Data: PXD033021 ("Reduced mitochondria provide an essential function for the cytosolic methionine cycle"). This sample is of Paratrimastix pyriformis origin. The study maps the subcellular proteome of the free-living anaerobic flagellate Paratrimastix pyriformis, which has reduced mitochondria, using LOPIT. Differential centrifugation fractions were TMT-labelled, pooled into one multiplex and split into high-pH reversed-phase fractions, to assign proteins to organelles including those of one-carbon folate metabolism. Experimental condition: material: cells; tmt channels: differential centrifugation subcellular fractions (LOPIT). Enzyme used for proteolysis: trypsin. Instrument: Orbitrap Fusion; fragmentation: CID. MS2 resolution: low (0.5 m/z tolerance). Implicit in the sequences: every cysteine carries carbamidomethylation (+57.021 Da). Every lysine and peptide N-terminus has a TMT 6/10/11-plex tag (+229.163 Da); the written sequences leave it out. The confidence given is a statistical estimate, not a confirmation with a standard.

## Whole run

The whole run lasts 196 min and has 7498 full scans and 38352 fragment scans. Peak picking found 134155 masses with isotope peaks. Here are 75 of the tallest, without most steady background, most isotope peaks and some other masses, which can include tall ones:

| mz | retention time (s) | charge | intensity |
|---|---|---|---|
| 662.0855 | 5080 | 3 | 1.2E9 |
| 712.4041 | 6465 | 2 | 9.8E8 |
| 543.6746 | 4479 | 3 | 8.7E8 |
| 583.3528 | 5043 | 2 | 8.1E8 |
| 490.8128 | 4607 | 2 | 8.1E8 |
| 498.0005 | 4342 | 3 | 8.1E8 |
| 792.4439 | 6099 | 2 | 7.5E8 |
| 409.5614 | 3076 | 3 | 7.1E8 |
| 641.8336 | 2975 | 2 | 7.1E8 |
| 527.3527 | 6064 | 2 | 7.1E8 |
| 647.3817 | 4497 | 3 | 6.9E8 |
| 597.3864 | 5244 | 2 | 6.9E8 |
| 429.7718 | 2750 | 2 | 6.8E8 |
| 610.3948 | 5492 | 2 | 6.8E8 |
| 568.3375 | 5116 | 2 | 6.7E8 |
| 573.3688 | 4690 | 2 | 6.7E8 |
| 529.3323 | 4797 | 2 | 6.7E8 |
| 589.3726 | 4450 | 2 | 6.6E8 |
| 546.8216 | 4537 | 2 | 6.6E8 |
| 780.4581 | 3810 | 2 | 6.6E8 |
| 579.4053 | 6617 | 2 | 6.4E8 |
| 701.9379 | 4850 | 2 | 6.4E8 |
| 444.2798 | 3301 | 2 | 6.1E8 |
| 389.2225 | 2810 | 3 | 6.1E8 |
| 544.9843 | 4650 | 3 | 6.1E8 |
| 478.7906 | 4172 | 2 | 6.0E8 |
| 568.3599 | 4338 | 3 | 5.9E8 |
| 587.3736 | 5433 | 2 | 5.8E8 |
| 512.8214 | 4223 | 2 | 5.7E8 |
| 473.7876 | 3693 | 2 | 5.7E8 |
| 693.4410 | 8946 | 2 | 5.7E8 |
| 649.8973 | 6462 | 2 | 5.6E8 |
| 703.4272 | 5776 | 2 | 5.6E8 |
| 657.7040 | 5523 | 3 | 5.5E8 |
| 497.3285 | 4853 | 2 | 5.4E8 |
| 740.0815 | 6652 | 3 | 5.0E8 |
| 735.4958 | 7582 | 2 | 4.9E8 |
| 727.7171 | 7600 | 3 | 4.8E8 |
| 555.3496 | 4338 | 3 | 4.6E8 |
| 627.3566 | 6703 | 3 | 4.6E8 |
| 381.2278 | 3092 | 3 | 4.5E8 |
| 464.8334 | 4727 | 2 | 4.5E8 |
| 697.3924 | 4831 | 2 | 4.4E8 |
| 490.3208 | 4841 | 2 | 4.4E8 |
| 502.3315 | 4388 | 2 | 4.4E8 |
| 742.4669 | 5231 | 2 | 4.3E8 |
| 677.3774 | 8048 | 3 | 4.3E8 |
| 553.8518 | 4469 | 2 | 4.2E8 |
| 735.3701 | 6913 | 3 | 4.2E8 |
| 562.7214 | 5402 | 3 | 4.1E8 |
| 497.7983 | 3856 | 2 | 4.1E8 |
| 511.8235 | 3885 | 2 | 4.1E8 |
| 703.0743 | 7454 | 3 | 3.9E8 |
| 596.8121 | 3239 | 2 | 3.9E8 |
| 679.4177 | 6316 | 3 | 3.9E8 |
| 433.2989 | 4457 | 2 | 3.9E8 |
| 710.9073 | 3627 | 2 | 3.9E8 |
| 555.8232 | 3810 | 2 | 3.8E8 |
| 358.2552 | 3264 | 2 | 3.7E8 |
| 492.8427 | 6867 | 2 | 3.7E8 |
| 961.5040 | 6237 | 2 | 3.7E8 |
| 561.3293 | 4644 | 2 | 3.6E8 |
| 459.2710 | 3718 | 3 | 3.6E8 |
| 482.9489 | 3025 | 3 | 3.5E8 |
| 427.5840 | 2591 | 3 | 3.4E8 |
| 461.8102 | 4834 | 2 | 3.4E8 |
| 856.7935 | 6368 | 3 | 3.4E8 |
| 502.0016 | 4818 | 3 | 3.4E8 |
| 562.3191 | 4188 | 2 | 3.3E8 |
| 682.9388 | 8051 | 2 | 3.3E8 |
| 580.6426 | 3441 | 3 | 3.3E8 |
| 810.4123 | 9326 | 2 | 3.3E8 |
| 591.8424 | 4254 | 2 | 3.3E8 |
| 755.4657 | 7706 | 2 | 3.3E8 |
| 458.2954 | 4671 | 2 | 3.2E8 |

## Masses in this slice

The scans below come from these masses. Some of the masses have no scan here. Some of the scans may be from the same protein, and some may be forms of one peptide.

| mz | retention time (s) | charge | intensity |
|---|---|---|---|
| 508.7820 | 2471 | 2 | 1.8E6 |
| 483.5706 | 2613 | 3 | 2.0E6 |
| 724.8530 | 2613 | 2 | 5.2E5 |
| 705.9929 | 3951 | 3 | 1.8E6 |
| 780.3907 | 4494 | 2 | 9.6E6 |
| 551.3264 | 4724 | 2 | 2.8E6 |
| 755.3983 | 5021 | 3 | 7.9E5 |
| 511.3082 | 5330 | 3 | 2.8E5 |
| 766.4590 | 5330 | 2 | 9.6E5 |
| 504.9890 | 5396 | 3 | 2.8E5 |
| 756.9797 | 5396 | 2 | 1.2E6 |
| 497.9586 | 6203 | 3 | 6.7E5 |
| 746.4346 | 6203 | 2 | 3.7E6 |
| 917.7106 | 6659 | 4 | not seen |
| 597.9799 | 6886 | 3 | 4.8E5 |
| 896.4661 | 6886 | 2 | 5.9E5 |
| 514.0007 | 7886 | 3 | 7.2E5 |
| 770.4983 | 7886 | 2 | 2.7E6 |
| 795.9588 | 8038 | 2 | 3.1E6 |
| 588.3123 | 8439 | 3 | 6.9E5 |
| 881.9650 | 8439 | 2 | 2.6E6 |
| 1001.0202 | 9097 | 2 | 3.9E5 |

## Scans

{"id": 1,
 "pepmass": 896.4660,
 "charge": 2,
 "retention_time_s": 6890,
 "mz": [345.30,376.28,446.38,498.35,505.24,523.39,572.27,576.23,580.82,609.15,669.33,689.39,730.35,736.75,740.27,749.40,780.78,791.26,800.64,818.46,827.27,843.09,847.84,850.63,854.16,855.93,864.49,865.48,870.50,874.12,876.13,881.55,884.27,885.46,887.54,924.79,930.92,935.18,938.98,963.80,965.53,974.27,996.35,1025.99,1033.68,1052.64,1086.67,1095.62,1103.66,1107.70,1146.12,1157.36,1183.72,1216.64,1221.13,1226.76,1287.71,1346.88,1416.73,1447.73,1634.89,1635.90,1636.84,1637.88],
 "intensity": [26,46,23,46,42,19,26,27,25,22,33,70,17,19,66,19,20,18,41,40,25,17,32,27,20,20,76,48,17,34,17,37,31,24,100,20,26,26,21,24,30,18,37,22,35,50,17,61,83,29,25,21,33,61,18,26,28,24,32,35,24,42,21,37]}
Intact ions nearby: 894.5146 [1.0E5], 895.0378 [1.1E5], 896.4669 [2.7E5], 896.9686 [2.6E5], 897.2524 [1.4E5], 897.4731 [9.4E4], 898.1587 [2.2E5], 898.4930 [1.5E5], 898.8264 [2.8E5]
Candidate peptides:
- DTYMSFELAEK	confident
From: Glycerophosphodiesterase GDE1 (PAPYR_4997, A0ABQ8UIZ0)
Labelled peaks:
345.30 b1
376.28 y1
446.38 b2
505.24 y2
576.23 y3
609.15 b3
689.39 y4
740.27 b4
818.46 y5
827.27 b5
887.54 parent-H2O++
965.53 y6
974.27 b6
1052.64 y7
1103.66 b7
1183.72 y8
1216.64 b8
1287.71 b9
1346.88 y9
1416.73 b10
1447.73 y10

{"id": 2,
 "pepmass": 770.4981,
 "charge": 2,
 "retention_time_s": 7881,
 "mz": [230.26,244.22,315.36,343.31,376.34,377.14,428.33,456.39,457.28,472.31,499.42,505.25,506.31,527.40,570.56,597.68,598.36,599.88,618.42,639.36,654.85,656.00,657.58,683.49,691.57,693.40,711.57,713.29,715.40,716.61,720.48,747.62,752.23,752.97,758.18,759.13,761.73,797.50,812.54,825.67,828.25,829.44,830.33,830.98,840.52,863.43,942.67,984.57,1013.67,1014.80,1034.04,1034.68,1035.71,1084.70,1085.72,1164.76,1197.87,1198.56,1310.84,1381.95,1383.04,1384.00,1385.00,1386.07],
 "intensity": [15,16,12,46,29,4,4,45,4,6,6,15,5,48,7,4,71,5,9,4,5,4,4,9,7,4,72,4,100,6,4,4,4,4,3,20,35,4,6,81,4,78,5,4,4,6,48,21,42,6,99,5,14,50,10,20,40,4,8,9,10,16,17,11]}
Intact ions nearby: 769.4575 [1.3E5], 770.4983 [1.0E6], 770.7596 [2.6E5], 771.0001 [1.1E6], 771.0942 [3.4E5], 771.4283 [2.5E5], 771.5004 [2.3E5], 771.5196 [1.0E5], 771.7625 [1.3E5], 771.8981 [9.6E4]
Candidate peptides:
- LLAAINPLEK	confident
From: 5'-3' exoribonuclease 2 (PAPYR_5818, A0ABQ8UNX3)
Labelled peaks:
315.36 a1
343.31 b1
376.34 y1
428.33 a2
456.39 b2
457.28 b2 13C
499.42 a3
505.25 y2
506.31 y2 13C
527.40 b3
570.56 a4
598.36 b4
618.42 y3
683.49 a5
711.57 b5
715.40 y4
761.73 parent-H2O++
797.50 a6
812.54 y5-NH3
825.67 b6
829.44 y5
830.33 y5 13C
942.67 y6
1013.67 y7
1014.80 y7 13C
1035.71 b8
1084.70 y8
1085.72 y8 13C
1164.76 b9
1197.87 y9

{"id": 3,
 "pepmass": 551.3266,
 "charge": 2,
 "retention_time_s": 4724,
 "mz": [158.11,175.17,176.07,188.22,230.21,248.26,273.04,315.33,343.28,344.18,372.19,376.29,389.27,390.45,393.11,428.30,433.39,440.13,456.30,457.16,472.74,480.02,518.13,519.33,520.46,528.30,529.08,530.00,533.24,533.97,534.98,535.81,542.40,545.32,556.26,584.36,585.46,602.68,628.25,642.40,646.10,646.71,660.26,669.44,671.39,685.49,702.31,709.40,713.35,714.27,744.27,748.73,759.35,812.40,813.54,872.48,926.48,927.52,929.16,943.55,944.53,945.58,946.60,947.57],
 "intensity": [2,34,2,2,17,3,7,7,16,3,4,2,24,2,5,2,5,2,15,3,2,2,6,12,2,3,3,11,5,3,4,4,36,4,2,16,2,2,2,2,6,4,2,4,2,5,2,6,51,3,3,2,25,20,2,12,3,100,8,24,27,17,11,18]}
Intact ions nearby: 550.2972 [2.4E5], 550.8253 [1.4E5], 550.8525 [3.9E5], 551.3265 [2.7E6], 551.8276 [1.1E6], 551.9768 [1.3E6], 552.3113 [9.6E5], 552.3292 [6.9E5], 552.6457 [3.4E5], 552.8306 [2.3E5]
Candidate peptides:
- LLQEVDR	confident
From: protein-tyrosine-phosphatase (PAPYR_1863, A0ABQ8UYB5)
Labelled peaks:
158.11 y1-NH3
175.17 y1
273.04 y2-NH3
343.28 b1
372.19 y3-NH3
389.27 y3
390.45 y3 13C
428.30 a2
456.30 b2
457.16 b2 13C
518.13 y4
542.40 parent-H2O++
556.26 a3
584.36 b3
585.46 b3 13C
628.25 y5-H2O
713.35 b4
714.27 b4 13C
759.35 y6
812.40 b5
813.54 b5 13C
927.52 b6

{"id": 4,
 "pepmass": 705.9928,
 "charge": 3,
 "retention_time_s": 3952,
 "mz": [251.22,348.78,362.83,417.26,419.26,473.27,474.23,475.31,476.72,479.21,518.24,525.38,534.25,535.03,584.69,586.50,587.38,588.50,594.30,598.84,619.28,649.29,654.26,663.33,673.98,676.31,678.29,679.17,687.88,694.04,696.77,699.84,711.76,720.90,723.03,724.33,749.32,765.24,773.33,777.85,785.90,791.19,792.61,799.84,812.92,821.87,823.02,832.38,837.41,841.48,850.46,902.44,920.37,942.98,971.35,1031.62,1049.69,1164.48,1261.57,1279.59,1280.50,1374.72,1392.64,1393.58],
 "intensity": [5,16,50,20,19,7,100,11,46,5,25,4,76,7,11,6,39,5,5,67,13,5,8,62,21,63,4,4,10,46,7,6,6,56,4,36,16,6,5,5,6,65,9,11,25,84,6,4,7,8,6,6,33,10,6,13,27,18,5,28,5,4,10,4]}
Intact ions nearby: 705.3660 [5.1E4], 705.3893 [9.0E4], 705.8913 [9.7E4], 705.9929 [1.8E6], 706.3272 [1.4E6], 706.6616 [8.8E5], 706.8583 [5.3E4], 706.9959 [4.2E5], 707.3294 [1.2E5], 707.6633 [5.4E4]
Candidate peptides:
- EDLHLDDEEDGTTGQGR	confident
From: Pentatricopeptide repeat domain-containing protein 1 (PAPYR_2893, A0ABQ8UNC0)
Labelled peaks:
362.83 b4++
417.26 y4
419.26 b5++
474.23 b2
475.31 b2 13C
476.72 b6++
518.24 y5
525.38 y10++
534.25 b7++
587.38 b3
588.50 b3 13C
598.84 b8++
619.28 y6
654.26 b9-H2O++
663.33 b9++
676.31 y7
687.88 y13-H2O++
696.77 y13++
711.76 b10-H2O++
720.90 b10++
724.33 b4
749.32 b11++
765.24 y14++
773.33 y8-H2O
799.84 b12++
812.92 y15-H2O++
821.87 y15++
837.41 b5
841.48 b13-H2O++
850.46 b13++
902.44 y9-H2O
920.37 y9
942.98 b15++
971.35 b16++
1164.48 y11
1261.57 y12-H2O
1279.59 y12
1280.50 y12 13C
1392.64 y13
1393.58 y13 13C

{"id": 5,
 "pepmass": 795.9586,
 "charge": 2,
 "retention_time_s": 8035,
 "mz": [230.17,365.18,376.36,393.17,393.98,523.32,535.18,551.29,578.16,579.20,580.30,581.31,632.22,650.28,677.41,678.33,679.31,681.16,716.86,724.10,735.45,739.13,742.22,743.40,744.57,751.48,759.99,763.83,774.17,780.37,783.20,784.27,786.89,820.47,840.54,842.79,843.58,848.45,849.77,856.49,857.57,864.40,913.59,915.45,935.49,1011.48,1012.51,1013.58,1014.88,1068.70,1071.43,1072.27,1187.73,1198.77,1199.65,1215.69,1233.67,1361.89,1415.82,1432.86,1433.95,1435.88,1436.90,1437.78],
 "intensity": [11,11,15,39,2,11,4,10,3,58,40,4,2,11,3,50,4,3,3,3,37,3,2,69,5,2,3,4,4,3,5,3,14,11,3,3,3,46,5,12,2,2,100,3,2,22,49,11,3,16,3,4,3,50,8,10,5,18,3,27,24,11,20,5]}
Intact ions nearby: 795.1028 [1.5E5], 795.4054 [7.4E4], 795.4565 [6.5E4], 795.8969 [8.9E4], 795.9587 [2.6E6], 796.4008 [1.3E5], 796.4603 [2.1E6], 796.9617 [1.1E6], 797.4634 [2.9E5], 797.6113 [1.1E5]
Candidate peptides:
- YWVGIYGFK	confident
From: EGF-like domain-containing protein (PAPYR_5068, A0ABQ8UMT4)
Labelled peaks:
365.18 a1
376.36 y1
393.17 b1
393.98 b1 13C
523.32 y2
551.29 a2
579.20 b2
650.28 a3
678.33 b3
679.31 b3 13C
735.45 b4
743.40 y4
744.57 y4 13C
786.89 parent-H2O++
820.47 a5
848.45 b5
856.49 y5
857.57 y5 13C
913.59 y6
1011.48 b6
1012.51 y7
1013.58 y7 13C
1068.70 b7
1198.77 y8
1199.65 y8 13C
1215.69 b8

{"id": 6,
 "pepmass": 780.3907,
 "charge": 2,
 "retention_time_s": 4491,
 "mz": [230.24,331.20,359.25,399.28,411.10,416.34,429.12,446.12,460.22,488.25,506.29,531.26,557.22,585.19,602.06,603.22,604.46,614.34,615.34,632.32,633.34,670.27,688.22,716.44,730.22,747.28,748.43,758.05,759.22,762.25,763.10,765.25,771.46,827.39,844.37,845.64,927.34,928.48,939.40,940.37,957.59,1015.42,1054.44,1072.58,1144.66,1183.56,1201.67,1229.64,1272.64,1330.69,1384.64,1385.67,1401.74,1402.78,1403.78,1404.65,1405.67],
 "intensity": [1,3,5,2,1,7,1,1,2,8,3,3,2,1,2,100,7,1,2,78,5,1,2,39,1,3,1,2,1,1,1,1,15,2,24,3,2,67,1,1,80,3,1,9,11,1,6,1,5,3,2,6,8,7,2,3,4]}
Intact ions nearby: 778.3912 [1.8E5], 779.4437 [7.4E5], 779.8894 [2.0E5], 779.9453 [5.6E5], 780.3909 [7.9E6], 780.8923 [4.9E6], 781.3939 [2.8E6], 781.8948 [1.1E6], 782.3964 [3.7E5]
Candidate peptides:
- EEDIPDSEQLR	confident
From: protein-tyrosine-phosphatase (PAPYR_1863, A0ABQ8UYB5)
Labelled peaks:
331.20 a1
359.25 b1
416.34 y3
460.22 a2
488.25 b2
603.22 b3
632.32 y5
633.34 y5 13C
716.44 b4
747.28 y6
748.43 y6 13C
771.46 parent-H2O++
827.39 y7-NH3
844.37 y7
928.48 b6
957.59 y8
1015.42 b7
1072.58 y9
1144.66 b8
1201.67 y10
1272.64 b9
1385.67 b10

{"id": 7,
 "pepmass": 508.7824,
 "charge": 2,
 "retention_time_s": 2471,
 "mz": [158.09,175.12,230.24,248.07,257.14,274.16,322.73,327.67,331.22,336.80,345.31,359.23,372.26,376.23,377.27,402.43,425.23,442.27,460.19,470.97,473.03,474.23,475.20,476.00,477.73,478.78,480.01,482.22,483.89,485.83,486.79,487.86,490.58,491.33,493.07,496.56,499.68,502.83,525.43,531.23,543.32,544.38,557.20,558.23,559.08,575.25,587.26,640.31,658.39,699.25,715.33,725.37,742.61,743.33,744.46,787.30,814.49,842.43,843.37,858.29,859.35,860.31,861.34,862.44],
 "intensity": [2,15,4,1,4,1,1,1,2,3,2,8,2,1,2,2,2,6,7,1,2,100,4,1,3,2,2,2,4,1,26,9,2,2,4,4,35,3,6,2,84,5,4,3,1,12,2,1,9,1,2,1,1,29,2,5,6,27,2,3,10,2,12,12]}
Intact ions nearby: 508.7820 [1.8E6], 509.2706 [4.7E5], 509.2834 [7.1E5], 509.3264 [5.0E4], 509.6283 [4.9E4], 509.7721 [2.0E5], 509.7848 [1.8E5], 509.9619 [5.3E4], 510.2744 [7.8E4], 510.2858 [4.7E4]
Candidate peptides: none found

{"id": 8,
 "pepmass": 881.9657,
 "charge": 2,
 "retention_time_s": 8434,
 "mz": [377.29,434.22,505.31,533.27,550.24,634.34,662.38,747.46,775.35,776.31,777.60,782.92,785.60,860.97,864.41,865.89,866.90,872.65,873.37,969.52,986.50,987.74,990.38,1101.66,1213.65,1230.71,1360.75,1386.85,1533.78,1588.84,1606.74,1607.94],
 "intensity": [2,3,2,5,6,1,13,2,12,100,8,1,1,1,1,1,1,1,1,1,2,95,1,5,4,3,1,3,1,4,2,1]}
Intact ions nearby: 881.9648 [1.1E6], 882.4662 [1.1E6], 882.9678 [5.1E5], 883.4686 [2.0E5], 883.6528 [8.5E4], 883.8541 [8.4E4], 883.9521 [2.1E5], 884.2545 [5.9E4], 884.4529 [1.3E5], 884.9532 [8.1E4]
Candidate peptides:
- FGVELPDPEFIDR	confident
From: 5'-3' exoribonuclease 2 (PAPYR_5818, A0ABQ8UNX3)
Labelled peaks:
434.22 b2
550.24 y4
662.38 b4
775.35 b5
776.31 y6
987.74 b7
1101.66 y9
1230.71 y10
1360.75 b10
1386.85 y12
1588.84 b12

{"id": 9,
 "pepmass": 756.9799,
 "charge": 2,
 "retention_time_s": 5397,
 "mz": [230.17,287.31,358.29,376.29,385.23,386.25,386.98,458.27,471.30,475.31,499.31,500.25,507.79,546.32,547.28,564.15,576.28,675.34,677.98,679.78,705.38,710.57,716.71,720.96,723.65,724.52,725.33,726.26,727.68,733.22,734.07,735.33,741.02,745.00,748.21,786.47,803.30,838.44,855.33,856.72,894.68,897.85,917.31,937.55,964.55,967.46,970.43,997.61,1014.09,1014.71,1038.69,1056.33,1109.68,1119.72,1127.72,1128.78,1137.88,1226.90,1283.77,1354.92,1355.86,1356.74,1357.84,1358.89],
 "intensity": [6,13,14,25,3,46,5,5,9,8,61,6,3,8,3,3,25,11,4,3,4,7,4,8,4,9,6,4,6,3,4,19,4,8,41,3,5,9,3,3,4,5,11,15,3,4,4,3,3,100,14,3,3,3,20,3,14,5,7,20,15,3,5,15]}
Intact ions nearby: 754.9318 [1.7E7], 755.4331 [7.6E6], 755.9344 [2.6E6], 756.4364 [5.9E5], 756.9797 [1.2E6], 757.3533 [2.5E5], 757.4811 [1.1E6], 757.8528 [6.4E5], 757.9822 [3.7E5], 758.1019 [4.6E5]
Candidate peptides:
- GVLPNQVTVK	confident
From: EGF-like domain-containing protein (PAPYR_5068, A0ABQ8UMT4)
Labelled peaks:
287.31 b1
358.29 a2 or y1-H2O
376.29 y1
386.25 b2
458.27 y2-NH3
471.30 a3
475.31 y2
499.31 b3
500.25 b3 13C
507.79 y7++
576.28 y3
675.34 y4
710.57 b5
748.21 parent-H2O++
786.47 y5-NH3
838.44 b6
917.31 y6
937.55 b7
997.61 y7-NH3
1014.71 y7
1038.69 b8
1119.72 b9-H2O
1127.72 y8
1128.78 y8 13C
1137.88 b9
1226.90 y9

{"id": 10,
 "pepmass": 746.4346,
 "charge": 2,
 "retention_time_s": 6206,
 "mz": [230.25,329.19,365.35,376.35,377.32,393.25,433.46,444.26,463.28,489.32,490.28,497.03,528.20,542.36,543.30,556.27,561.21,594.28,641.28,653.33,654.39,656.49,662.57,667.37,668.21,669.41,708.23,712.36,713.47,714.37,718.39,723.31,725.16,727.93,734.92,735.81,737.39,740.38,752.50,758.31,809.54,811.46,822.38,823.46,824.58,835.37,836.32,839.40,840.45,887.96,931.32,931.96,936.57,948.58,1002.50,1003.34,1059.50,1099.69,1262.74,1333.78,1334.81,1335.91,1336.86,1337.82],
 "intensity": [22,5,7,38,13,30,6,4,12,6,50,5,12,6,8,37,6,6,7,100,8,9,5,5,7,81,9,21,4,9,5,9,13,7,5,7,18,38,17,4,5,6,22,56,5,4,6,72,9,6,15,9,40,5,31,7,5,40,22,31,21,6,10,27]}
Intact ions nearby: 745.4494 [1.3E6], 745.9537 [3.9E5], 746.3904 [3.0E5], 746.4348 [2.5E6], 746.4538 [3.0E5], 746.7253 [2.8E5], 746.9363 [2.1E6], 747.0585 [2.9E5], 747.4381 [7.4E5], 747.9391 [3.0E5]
Candidate peptides:
- YYLAVYGGK	confident
From: EGF-like domain-containing protein (PAPYR_5068, A0ABQ8UMT4)
Labelled peaks:
365.35 a1
376.35 y1
377.32 y1 13C
393.25 b1
433.46 y2
490.28 y3
528.20 a2
556.27 b2
641.28 a3
653.33 y4
654.39 y4 13C
669.41 b3
712.36 a4
737.39 parent-H2O++
740.38 b4
752.50 y5
811.46 a5
823.46 y6
824.58 y6 13C
839.40 b5
840.45 b5 13C
936.57 y7
1002.50 b6
1003.34 b6 13C
1059.50 b7
1099.69 y8

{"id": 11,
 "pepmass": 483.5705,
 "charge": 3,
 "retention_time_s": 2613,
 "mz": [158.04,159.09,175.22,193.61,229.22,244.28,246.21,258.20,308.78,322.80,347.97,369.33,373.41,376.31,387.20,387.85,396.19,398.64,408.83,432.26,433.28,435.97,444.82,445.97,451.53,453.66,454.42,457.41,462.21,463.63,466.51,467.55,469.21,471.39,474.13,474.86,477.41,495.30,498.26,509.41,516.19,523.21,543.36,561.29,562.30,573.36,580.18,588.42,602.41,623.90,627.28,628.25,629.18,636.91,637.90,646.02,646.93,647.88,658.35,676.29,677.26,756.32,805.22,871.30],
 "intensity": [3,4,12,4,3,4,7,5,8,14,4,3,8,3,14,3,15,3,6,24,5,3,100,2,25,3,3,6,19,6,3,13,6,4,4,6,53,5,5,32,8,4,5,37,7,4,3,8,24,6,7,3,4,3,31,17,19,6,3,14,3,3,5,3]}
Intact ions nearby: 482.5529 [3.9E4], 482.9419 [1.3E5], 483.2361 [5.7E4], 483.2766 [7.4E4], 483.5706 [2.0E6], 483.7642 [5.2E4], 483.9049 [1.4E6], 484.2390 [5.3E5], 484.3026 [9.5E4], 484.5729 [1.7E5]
Candidate peptides:
- REEEDEWAR	confident
From: protein-tyrosine-phosphatase (PAPYR_1863, A0ABQ8UYB5)
Labelled peaks:
159.09 immonium W
175.22 y1
246.21 y2
322.80 b3++
387.20 b4++
432.26 y3
433.28 y3 13C
444.82 b5++
467.55 y7++
477.41 parent-H2O+++
509.41 b6++
561.29 y4
562.30 y4 13C
602.41 b7++
637.90 b8++
658.35 y5-H2O
676.29 y5
677.26 y5 13C

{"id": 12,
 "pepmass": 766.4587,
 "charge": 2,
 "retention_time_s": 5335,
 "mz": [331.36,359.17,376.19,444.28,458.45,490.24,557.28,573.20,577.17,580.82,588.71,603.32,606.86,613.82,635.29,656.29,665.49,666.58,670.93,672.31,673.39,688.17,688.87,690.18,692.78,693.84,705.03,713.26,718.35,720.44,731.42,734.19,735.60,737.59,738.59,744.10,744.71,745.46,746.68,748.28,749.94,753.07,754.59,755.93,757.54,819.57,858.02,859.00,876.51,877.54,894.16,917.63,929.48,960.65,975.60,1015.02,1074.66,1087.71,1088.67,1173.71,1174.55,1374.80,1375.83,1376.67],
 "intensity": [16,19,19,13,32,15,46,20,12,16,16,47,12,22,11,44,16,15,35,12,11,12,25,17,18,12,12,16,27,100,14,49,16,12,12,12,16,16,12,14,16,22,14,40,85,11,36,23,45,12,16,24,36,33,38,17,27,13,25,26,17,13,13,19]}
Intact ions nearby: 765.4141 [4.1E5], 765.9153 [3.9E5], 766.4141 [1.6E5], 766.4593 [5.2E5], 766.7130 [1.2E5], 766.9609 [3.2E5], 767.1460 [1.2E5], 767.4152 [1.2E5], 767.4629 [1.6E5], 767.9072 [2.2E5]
Candidate peptides:
- EVVVGTDLNK	confident
From: Cyclin-dependent kinase G-2 (PAPYR_669, A0ABQ8UW29)
Labelled peaks:
331.36 a1
359.17 b1
376.19 y1
458.45 b2
490.24 y2
557.28 b3
603.32 y3
656.29 b4
713.26 b5
718.35 y4
757.54 parent-H2O++
819.57 y5
876.51 y6
877.54 y6 13C
929.48 b7
975.60 y7
1074.66 y8
1173.71 y9
1174.55 y9 13C

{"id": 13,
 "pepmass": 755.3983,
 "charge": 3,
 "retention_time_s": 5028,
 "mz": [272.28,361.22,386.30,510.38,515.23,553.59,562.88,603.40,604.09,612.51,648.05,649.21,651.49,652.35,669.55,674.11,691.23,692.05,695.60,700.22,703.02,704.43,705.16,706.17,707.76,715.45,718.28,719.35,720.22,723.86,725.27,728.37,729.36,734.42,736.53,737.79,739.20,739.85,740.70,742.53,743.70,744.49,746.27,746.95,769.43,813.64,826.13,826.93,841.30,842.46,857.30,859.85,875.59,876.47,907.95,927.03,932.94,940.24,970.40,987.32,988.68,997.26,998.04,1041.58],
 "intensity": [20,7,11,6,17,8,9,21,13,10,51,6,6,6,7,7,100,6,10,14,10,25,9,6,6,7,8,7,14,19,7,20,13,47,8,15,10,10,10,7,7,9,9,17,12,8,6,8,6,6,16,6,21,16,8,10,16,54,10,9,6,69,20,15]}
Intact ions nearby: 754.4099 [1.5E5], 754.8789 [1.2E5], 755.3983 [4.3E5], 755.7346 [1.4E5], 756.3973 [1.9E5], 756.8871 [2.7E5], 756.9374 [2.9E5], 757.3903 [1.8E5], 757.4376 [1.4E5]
Candidate peptides:
- HGIN(deam)GVTQSVAIENVENPR	likely
- HGINGVTQ(deam)SVAIENVENPR	unlikely
Same sequence; the site is what is uncertain.
From: Oxidoreductase (PAPYR_10855, A0ABQ8U529)
Labelled peaks, assuming the first:
272.28 y2
386.30 y3
515.23 y4
562.88 b9++
603.40 b10-H2O++
612.51 b10++
648.05 b11++
652.35 b4
669.55 y12-H2O++
695.60 b12-H2O++
704.43 b12++
728.37 y6
826.13 b14++
857.30 y7
875.59 b15++
940.24 b16++
970.40 y8
997.26 b17++
1041.58 y9

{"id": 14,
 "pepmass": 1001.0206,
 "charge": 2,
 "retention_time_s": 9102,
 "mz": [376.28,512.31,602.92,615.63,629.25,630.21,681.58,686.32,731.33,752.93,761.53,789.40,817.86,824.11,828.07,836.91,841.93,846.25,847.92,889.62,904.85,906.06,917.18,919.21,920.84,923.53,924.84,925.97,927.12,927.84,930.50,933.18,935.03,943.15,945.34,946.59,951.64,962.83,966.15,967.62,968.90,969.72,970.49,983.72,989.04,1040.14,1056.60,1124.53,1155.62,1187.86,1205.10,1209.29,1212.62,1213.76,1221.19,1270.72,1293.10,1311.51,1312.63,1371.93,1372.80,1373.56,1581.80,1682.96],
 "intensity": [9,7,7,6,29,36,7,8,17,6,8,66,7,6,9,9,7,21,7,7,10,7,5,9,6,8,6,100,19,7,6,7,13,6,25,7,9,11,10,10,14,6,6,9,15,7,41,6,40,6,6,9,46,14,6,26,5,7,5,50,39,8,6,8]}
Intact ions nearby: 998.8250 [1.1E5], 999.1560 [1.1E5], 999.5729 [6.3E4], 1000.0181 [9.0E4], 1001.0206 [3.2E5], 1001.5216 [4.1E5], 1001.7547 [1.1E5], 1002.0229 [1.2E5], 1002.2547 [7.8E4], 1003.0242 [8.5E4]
Candidate peptides:
- VNSVCPGLVDTPLTWN	confident
From: Oxidoreductase (PAPYR_10855, A0ABQ8U529)
Labelled peaks:
512.31 b3-H2O
629.25 b4
630.21 y5
731.33 y6
761.53 a5
789.40 b5
846.25 y7
945.34 y8
1056.60 b8
1155.62 b9
1212.62 y11
1213.76 y11 13C
1270.72 b10
1371.93 b11
1581.80 b13
1682.96 b14

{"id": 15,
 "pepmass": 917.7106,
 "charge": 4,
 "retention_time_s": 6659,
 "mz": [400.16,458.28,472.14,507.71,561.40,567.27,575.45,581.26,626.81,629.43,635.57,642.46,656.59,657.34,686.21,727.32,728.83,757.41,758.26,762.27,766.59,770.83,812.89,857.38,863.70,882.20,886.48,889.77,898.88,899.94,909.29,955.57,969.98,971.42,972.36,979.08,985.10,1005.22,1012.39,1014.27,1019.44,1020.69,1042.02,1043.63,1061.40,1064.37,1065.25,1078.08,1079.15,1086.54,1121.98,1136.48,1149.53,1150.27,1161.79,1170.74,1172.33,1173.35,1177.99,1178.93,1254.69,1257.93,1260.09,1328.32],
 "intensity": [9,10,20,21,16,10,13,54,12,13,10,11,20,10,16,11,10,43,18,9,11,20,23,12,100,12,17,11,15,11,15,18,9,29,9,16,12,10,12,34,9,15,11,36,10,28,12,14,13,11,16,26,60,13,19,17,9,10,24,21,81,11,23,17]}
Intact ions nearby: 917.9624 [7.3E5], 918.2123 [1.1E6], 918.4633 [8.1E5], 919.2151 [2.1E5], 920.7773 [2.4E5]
Candidate peptides:
- GEQPWQGHYIDSAQDPDWVANRPEWVK selected as M+1	confident
From: Oxidoreductase (PAPYR_10855, A0ABQ8U529)
Labelled peaks:
458.28 y2-NH3
575.45 b8++
757.41 y10++
863.70 y12++
955.57 b6
971.42 b15++
985.10 y14++
1012.39 b7
1020.69 y15++
1043.63 y6
1064.37 y16++
1149.53 b8
1170.74 b18++
1177.99 y18++
1328.32 y20++

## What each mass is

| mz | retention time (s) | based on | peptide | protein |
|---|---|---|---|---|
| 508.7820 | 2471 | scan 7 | not assigned | - |
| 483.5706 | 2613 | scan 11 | REEEDEWAR | protein-tyrosine-phosphatase (A0ABQ8UYB5) |
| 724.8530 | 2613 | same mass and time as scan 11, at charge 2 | REEEDEWAR | protein-tyrosine-phosphatase (A0ABQ8UYB5) |
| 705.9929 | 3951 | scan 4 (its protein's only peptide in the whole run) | EDLHLDDEEDGTTGQGR | Pentatricopeptide repeat domain-containing protein 1 (A0ABQ8UNC0) (rests on one peptide) |
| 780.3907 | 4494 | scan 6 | EEDIPDSEQLR | protein-tyrosine-phosphatase (A0ABQ8UYB5) |
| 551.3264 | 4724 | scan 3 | LLQEVDR | protein-tyrosine-phosphatase (A0ABQ8UYB5) |
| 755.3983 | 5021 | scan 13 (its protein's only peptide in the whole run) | HGIN(deam)GVTQSVAIENVENPR (site uncertain) | Oxidoreductase (A0ABQ8U529) (rests on one peptide) |
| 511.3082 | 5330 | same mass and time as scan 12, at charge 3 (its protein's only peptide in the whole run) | EVVVGTDLNK | Cyclin-dependent kinase G-2 (A0ABQ8UW29) (rests on one peptide) |
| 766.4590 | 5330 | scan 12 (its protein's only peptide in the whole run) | EVVVGTDLNK | Cyclin-dependent kinase G-2 (A0ABQ8UW29) (rests on one peptide) |
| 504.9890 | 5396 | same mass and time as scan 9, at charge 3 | GVLPNQVTVK | EGF-like domain-containing protein (A0ABQ8UMT4) |
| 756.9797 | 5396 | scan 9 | GVLPNQVTVK | EGF-like domain-containing protein (A0ABQ8UMT4) |
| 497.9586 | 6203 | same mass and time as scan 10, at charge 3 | YYLAVYGGK | EGF-like domain-containing protein (A0ABQ8UMT4) |
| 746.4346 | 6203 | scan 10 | YYLAVYGGK | EGF-like domain-containing protein (A0ABQ8UMT4) |
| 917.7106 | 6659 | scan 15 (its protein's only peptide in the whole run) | GEQPWQGHYIDSAQDPDWVANRPEWVK selected as M+1 | Oxidoreductase (A0ABQ8U529) (rests on one peptide) |
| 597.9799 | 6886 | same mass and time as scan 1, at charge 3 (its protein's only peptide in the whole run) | DTYMSFELAEK | Glycerophosphodiesterase GDE1 (A0ABQ8UIZ0) (rests on one peptide) |
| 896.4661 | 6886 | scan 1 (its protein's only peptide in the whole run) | DTYMSFELAEK | Glycerophosphodiesterase GDE1 (A0ABQ8UIZ0) (rests on one peptide) |
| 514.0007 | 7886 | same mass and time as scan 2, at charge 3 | LLAAINPLEK | 5'-3' exoribonuclease 2 (A0ABQ8UNX3) |
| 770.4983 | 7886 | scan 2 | LLAAINPLEK | 5'-3' exoribonuclease 2 (A0ABQ8UNX3) |
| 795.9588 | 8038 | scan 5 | YWVGIYGFK | EGF-like domain-containing protein (A0ABQ8UMT4) |
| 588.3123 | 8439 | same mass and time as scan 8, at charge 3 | FGVELPDPEFIDR | 5'-3' exoribonuclease 2 (A0ABQ8UNX3) |
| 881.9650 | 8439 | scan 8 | FGVELPDPEFIDR | 5'-3' exoribonuclease 2 (A0ABQ8UNX3) |
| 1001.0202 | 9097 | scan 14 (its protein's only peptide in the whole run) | VNSVCPGLVDTPLTWN | Oxidoreductase (A0ABQ8U529) (rests on one peptide) |

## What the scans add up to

- Scans 2 and 8: 2 peptides of 5'-3' exoribonuclease 2 (PAPYR_5818, A0ABQ8UNX3). These scans cover residues 840-852 and 975-984 of its 1527 residues.
- Scans 3, 6 and 11: 3 peptides of protein-tyrosine-phosphatase (PAPYR_1863, A0ABQ8UYB5). These scans cover residues 335-345, 366-372 and 516-524 of its 552 residues.
- Scans 5, 9 and 10: 3 peptides of EGF-like domain-containing protein (PAPYR_5068, A0ABQ8UMT4). These scans cover residues 288-296, 676-684 and 735-744 of its 852 residues.
- Scans 13, 14 and 15: 3 peptides of Oxidoreductase (PAPYR_10855, A0ABQ8U529). These scans cover residues 196-214, 217-232 and 240-266 of its 308 residues.